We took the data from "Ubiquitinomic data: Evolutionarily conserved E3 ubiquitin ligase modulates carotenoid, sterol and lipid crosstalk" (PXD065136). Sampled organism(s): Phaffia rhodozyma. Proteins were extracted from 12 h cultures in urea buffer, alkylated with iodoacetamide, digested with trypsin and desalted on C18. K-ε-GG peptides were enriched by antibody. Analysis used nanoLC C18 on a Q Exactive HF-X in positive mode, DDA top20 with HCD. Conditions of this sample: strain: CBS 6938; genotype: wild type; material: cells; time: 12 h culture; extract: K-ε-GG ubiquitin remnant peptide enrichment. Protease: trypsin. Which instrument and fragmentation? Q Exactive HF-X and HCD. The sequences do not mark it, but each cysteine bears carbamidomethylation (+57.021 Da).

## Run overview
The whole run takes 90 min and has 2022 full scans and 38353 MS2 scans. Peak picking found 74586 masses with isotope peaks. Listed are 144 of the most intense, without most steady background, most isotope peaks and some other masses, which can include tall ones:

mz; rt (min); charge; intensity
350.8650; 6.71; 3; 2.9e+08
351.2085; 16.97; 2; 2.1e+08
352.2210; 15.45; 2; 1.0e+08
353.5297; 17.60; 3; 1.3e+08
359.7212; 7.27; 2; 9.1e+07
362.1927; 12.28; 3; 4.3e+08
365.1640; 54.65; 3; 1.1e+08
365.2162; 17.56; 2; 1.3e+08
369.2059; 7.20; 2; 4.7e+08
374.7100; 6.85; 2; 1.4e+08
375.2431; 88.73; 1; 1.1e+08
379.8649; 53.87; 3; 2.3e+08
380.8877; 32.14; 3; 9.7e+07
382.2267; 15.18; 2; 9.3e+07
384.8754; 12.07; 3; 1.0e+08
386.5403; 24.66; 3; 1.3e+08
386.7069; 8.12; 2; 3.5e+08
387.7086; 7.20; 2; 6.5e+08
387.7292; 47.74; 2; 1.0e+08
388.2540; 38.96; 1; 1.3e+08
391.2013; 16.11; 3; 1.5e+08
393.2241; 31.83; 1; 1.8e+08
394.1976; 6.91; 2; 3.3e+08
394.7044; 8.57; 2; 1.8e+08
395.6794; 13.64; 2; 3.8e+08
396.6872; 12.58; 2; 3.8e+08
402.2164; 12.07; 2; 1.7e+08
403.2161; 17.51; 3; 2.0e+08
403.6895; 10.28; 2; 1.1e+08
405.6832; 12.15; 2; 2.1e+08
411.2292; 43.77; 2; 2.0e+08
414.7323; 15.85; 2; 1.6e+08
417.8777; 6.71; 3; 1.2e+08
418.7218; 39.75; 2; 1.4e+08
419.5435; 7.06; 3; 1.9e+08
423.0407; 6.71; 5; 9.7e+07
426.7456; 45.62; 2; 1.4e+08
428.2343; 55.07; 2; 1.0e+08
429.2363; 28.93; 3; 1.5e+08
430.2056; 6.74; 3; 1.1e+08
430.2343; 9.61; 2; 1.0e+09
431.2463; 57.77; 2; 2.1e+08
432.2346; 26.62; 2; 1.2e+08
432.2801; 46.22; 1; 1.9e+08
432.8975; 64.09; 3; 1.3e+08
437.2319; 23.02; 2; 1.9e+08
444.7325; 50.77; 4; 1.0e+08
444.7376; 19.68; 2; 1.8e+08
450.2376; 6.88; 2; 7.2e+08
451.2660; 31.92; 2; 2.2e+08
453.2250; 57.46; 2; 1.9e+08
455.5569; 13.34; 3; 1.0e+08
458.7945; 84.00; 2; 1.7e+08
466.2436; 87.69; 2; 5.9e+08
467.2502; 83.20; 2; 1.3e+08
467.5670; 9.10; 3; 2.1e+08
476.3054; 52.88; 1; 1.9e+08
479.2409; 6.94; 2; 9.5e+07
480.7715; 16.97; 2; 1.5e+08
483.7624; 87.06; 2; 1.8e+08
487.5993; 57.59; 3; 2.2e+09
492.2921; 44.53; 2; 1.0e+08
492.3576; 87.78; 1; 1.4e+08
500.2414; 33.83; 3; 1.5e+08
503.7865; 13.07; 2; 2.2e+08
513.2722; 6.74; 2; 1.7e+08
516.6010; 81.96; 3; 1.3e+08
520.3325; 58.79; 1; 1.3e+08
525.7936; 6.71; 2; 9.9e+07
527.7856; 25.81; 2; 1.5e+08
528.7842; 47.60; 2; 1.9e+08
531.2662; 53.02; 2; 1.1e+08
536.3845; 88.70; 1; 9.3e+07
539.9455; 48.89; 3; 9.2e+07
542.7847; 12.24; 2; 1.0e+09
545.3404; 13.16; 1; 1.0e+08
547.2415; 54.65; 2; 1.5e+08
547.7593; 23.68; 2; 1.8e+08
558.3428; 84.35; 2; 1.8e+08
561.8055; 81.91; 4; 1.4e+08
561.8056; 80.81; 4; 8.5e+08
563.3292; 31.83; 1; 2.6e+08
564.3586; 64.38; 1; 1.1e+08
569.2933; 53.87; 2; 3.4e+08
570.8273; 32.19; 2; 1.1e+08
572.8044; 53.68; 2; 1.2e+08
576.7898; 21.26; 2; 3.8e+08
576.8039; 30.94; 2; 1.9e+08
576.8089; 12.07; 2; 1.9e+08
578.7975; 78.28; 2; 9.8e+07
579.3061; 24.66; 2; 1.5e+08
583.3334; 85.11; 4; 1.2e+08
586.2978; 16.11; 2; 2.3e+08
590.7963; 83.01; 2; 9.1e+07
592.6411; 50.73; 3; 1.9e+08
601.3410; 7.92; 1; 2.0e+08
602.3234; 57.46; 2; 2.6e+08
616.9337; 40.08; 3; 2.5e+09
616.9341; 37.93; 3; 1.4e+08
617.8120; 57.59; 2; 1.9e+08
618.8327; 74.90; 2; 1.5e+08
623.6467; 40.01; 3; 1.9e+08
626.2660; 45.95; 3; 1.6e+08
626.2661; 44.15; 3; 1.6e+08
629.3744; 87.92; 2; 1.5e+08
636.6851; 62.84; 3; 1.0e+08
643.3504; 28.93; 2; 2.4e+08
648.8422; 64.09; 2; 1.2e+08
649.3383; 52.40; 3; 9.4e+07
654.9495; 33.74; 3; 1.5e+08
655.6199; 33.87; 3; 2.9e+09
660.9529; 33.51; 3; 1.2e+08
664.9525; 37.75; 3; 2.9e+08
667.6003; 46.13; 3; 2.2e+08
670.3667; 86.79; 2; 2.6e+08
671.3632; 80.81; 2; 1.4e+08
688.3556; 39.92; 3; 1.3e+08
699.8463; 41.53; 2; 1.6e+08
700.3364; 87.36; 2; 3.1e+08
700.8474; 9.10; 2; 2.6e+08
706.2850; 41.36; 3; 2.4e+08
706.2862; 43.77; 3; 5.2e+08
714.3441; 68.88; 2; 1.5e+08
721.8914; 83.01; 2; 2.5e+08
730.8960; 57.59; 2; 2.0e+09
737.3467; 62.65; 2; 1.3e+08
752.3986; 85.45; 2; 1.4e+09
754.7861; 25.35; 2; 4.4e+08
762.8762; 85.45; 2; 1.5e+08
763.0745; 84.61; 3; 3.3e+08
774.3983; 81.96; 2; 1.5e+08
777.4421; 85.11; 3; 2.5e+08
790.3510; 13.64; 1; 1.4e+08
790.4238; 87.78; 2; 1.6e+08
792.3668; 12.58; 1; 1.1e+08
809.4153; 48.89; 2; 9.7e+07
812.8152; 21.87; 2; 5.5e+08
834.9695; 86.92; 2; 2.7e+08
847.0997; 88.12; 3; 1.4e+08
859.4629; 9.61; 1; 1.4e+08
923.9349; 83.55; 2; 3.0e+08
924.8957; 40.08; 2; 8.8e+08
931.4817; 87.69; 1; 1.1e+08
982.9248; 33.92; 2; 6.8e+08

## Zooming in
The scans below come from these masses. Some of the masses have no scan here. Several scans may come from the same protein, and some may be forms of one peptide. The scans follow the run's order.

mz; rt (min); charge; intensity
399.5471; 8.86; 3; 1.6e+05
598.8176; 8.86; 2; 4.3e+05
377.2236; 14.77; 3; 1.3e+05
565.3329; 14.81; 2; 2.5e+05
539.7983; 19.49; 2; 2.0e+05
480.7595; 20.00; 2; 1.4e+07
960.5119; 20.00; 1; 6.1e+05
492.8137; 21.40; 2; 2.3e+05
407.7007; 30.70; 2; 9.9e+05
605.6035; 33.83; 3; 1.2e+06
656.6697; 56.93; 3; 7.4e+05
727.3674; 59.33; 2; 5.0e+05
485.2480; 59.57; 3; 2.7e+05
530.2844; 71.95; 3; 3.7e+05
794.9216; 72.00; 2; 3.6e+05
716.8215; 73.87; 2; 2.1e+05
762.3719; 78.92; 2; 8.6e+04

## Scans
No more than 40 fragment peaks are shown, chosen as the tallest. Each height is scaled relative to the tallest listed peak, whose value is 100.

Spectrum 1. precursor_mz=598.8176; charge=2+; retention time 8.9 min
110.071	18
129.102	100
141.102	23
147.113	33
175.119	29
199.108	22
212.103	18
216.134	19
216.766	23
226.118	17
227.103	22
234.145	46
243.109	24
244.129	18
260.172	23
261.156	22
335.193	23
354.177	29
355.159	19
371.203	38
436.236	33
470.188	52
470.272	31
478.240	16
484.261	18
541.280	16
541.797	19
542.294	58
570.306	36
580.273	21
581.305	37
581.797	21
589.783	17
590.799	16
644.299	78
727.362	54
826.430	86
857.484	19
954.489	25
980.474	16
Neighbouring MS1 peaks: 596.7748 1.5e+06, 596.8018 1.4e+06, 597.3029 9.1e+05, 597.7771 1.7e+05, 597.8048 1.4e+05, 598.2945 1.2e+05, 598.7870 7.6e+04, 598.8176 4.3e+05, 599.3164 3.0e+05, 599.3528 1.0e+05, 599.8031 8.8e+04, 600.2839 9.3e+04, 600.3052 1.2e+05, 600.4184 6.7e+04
Top hit: K(gg)QVYQTTSK
Estimated confidence: 99%
From: Swi snf complex protein (A0A0F7STE5, Phaffia rhodozyma)
Matched peaks: 129.102 y1-H2O; 147.113 y1; 216.134 y2-H2O; 234.145 y2; 335.193 y3; 354.177 b2-NH3; 371.203 b2; 436.236 y4; 470.272 b3; 727.362 y6; 826.430 y7; 954.489 y8

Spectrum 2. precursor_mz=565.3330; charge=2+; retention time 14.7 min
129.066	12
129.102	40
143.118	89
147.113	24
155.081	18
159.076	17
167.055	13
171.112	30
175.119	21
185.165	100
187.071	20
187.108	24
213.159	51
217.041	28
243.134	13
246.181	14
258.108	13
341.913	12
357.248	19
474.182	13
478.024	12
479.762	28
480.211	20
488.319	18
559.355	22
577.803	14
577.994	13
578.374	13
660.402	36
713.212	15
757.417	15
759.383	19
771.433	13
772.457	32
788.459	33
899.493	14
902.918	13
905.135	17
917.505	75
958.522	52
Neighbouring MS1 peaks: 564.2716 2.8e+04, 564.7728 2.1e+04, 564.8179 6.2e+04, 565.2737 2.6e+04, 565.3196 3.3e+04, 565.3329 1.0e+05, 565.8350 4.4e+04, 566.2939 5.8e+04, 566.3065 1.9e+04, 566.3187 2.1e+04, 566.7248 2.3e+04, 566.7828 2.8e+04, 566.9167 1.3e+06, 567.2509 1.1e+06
Top hit: VLEQTAK(gg)VK
Estimated confidence: 99%
From: Swi snf complex protein (A0A0F7STE5, Phaffia rhodozyma)
Matched peaks: 129.102 y1-H2O; 147.113 y1; 185.165 a2; 213.159 b2; 246.181 y2; 488.319 y3; 559.355 y4; 660.402 y5; 771.433 y6-NH3; 788.459 y6; 899.493 y7-H2O; 917.505 y7

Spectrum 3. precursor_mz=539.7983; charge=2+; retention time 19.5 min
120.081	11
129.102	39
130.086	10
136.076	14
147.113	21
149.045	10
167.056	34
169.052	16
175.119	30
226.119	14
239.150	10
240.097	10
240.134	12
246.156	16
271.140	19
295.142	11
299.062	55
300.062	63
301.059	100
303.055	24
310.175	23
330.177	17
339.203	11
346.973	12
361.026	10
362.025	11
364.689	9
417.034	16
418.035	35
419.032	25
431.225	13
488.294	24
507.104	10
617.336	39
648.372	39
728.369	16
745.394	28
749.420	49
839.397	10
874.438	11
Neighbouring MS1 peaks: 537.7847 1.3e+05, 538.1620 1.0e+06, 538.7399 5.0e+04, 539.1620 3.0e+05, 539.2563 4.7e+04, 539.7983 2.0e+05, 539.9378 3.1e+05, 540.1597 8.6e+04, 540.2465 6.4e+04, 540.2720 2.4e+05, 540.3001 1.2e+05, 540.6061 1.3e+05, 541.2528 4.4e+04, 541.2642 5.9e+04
Top hit: SK(gg)TPQIYK
Estimated confidence: 75%
From: Swi snf complex protein (A0A0F7STE5, Phaffia rhodozyma), if the peptide is right
Matched peaks: 129.102 y1-H2O; 130.086 y1-NH3; 136.076 immonium Y; 147.113 y1; 310.175 y2; 330.177 b2; 339.203 internal PQI; 431.225 b3; 648.372 y5; 749.420 y6

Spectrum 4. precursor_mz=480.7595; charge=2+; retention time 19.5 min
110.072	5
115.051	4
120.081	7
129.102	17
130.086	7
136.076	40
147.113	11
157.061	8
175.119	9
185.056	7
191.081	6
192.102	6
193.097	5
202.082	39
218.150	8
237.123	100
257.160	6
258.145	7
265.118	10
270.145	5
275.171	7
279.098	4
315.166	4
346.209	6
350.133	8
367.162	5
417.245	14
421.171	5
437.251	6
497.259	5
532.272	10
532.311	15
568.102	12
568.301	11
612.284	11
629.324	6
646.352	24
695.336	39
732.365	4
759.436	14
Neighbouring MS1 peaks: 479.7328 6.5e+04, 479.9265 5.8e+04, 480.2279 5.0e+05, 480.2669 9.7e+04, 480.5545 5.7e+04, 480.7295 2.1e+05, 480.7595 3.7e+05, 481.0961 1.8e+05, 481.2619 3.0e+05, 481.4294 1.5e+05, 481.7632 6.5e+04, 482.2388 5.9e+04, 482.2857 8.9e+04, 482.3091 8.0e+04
Top hit: SNLNGSGLAK
Estimated confidence: 98%
From: Outer membrane protein, MIM1/TOM13, mitochondrial (A0A0F7STT7, Phaffia rhodozyma)
Matched peaks: 129.102 y1-H2O; 130.086 y1-NH3; 147.113 y1; 185.056 b2-NH3; 202.082 b2; 218.150 y2; 258.145 y6-NH3(2+); 315.166 b3; 532.311 y6; 629.324 y7-NH3; 646.352 y7; 759.436 y8

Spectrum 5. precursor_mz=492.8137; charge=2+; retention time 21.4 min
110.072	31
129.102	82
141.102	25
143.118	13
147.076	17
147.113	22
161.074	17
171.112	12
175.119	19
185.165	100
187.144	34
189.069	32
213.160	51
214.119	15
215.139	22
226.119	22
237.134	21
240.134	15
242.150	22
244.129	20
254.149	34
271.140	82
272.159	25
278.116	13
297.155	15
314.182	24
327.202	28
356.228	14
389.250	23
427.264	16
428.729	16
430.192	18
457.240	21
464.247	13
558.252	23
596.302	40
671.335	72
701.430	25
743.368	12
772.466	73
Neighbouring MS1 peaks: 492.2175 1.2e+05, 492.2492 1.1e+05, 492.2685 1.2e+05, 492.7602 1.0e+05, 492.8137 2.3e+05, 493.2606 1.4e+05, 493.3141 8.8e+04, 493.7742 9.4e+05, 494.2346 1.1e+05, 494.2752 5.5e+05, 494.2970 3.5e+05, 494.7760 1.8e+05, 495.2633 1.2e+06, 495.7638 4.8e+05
Top hit: LVAAQLK(gg)K
Estimated confidence: 98%
From: Swi snf complex protein (A0A0F7STE5, Phaffia rhodozyma)
Matched peaks: 129.102 y1-H2O; 147.113 y1; 185.165 a2; 213.160 b2; 242.150 internal VAA; 271.140 internal AAQ; 389.250 y2; 701.430 y5; 772.466 y6

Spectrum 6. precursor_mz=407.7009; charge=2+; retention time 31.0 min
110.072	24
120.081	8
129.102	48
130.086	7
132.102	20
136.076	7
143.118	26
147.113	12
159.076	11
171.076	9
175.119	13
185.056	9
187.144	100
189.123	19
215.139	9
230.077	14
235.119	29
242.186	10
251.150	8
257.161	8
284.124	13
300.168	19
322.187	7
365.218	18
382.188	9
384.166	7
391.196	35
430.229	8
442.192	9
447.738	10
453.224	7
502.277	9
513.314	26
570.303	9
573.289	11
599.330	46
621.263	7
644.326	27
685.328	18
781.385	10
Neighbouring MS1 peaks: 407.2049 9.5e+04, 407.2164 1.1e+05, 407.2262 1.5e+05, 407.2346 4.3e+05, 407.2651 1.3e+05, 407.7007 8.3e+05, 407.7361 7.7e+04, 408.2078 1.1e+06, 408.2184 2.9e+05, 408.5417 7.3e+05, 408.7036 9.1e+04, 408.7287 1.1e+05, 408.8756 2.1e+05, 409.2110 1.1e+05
Top hit: not identified

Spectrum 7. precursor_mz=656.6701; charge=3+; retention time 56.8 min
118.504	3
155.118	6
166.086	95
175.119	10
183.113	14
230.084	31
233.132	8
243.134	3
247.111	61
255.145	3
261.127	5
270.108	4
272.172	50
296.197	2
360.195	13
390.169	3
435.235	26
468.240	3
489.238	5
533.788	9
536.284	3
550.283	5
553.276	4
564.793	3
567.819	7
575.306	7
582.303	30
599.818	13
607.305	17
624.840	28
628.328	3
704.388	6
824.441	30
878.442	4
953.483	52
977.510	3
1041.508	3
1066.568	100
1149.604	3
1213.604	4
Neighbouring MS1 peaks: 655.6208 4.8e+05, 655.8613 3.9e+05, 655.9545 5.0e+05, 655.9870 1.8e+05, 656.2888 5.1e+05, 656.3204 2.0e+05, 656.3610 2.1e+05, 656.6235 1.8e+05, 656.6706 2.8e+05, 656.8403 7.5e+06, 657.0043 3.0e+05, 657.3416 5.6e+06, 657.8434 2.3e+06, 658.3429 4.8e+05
Top hit: GPDFGSPK(gg)ELGTHVSVAR
Estimated confidence: 60%
From: Predicted membrane protein (A0A0F7SR01, Phaffia rhodozyma), if the peptide is right
Matched peaks: 175.119 y1; 270.108 b3; 704.388 y12(2+)

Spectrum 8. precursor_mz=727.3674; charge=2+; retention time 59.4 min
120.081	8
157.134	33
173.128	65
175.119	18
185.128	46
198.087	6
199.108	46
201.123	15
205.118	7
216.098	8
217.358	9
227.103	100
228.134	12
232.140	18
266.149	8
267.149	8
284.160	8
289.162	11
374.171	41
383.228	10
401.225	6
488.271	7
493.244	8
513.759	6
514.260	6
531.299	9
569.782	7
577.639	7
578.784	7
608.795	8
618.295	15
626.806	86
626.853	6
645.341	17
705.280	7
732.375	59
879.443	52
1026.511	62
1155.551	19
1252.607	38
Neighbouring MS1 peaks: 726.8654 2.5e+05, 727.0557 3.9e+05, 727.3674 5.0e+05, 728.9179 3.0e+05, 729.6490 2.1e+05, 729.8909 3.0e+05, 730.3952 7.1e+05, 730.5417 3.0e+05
Top hit: SIPEFFSNK(gg)NR at M+1
Estimated confidence: 99%
From: Swi snf complex protein (A0A0F7STE5, Phaffia rhodozyma)
Matched peaks: 120.081 immonium F; 173.128 a2; 175.119 y1; 199.108 internal PE-CO; 201.123 b2; 227.103 internal PE; 289.162 y2; 374.171 internal PEF; 513.759 y7(2+); 514.260 y7(2+) iso1; 531.299 y3; 618.295 y9-NH3(2+); 626.806 y9(2+); 645.341 y4; 732.375 y5; 879.443 y6; 1026.511 y7; 1155.551 y8; 1252.607 y9

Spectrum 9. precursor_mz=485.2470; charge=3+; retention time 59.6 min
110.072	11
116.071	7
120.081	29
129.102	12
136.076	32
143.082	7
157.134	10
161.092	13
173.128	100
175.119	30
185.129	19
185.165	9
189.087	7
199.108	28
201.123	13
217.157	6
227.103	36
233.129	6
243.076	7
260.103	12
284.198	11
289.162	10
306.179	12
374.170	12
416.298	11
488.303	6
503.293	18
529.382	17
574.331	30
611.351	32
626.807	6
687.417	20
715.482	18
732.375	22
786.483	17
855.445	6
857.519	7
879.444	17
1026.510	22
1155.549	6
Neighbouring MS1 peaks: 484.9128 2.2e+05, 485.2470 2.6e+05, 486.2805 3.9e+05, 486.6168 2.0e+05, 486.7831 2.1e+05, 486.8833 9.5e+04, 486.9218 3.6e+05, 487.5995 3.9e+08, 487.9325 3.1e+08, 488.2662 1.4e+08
Top hit: SIPEFFSNK(gg)NR at M+1
Estimated confidence: 99%
From: Swi snf complex protein (A0A0F7STE5, Phaffia rhodozyma)
Matched peaks: 120.081 immonium F; 173.128 a2; 175.119 y1; 201.123 b2; 289.162 y2; 374.170 internal PEF; 626.807 y9(2+); 732.375 y5; 879.444 y6; 1026.510 y7; 1155.549 y8

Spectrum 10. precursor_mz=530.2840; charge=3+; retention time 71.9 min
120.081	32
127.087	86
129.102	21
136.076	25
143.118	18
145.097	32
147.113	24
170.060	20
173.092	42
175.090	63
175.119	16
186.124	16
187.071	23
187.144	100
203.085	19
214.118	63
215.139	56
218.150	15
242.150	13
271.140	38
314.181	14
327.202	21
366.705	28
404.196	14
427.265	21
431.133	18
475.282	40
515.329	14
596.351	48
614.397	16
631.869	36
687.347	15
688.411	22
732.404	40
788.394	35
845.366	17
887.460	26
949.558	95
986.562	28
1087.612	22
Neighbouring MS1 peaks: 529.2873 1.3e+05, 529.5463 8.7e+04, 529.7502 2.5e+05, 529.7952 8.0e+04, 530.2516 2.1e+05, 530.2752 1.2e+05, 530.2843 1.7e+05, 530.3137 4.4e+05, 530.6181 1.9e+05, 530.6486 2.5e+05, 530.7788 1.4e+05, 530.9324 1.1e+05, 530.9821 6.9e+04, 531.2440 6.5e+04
Top hit: AMGELTGDLK(gg)QIAK
Estimated confidence: 90%
From: Swi snf complex protein (A0A0F7STE5, Phaffia rhodozyma)
Matched peaks: 129.102 y1-H2O; 147.113 y1; 175.090 a2; 203.085 b2; 218.150 y2; 986.562 y8; 1087.612 y9

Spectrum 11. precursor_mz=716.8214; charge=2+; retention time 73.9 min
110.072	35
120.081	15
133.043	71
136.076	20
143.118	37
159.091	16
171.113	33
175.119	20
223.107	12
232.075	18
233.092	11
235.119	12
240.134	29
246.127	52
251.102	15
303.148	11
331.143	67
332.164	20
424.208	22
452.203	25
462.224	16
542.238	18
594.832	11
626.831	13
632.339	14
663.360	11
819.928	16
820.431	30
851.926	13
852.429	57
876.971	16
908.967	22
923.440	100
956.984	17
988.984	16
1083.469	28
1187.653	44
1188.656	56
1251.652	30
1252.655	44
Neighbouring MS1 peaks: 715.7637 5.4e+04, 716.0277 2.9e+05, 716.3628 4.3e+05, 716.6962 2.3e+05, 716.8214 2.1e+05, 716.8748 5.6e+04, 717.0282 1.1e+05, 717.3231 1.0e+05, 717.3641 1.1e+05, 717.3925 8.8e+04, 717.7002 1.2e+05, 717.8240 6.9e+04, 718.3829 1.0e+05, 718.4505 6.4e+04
Top hit: YSVCPACYLSGR
Estimated confidence: 90%
From: Swi snf complex protein (A0A0F7STE5, Phaffia rhodozyma)
Matched peaks: 133.043 immonium C(cam); 136.076 immonium Y; 175.119 y1; 223.107 a2; 233.092 b2-H2O; 251.102 b2; 332.164 b3-H2O; 462.224 y8(2+); 542.238 y9(2+); 923.440 y8; 1083.469 y9

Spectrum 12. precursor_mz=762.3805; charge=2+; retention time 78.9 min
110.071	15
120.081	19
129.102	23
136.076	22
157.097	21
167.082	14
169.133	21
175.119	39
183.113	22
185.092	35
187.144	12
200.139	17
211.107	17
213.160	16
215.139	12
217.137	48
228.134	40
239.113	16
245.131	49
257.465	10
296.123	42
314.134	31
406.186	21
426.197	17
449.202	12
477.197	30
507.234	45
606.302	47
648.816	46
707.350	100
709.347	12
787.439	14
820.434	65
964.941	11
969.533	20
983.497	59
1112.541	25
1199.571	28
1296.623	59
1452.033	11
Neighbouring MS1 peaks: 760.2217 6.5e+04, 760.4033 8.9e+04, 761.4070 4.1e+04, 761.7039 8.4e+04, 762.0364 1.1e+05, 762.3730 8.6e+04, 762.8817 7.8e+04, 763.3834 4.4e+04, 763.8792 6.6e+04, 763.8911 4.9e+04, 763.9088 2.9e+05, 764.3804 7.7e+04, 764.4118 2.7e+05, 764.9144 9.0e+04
Top hit: LNPSEYLTVTACR
Estimated confidence: 99%
From: Swi snf complex protein (A0A0F7STE5, Phaffia rhodozyma)
Matched peaks: 136.076 immonium Y; 157.097 internal PS-CO; 167.082 internal PS-H2O; 175.119 y1; 185.092 internal PS; 187.144 internal LT-CO; 200.139 a2; 211.107 b2-NH3; 215.139 internal LT; 228.134 b2; 296.123 internal PSE-H2O; 314.134 internal PSE; 406.186 y3; 477.197 internal PSEY; 507.234 y4; 606.302 y5; 648.816 y11(2+); 707.350 y6; 820.434 y7; 983.497 y8; 1112.541 y9; 1199.571 y10; 1296.623 y11

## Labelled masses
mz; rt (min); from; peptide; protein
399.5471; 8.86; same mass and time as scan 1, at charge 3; K(gg)QVYQTTSK; Swi snf complex protein (A0A0F7STE5)
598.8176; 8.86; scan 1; K(gg)QVYQTTSK; Swi snf complex protein (A0A0F7STE5)
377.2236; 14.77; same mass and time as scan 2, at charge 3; VLEQTAK(gg)VK; Swi snf complex protein (A0A0F7STE5)
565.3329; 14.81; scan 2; VLEQTAK(gg)VK; Swi snf complex protein (A0A0F7STE5)
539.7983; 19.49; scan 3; SK(gg)TPQIYK (uncertain); Swi snf complex protein (A0A0F7STE5), if the peptide is right
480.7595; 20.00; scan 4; SNLNGSGLAK; Outer membrane protein, MIM1/TOM13, mitochondrial (A0A0F7STT7)
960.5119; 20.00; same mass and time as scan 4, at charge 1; SNLNGSGLAK; Outer membrane protein, MIM1/TOM13, mitochondrial (A0A0F7STT7)
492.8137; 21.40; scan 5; LVAAQLK(gg)K; Swi snf complex protein (A0A0F7STE5)
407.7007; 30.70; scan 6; not assigned; -
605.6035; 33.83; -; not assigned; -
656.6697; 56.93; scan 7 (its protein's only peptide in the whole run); GPDFGSPK(gg)ELGTHVSVAR (uncertain); Predicted membrane protein (A0A0F7SR01), if the peptide is right (rests on one peptide)
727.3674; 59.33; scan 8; SIPEFFSNK(gg)NR at M+1; Swi snf complex protein (A0A0F7STE5)
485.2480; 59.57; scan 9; SIPEFFSNK(gg)NR at M+1; Swi snf complex protein (A0A0F7STE5)
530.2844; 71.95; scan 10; AMGELTGDLK(gg)QIAK; Swi snf complex protein (A0A0F7STE5)
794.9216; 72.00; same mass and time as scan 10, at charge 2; AMGELTGDLK(gg)QIAK; Swi snf complex protein (A0A0F7STE5)
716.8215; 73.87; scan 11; YSVCPACYLSGR; Swi snf complex protein (A0A0F7STE5)
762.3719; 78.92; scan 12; LNPSEYLTVTACR; Swi snf complex protein (A0A0F7STE5)

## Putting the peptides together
- Scans 1, 2, 5, 8, 9, 10, 11 and 12: 7 peptides of Swi snf complex protein (A0A0F7STE5, Phaffia rhodozyma). These scans cover residues 197-207, 227-239, 327-335, 390-401, 532-545, 668-675 and 711-719 of its 906 residues. Scan 3 may belong here too.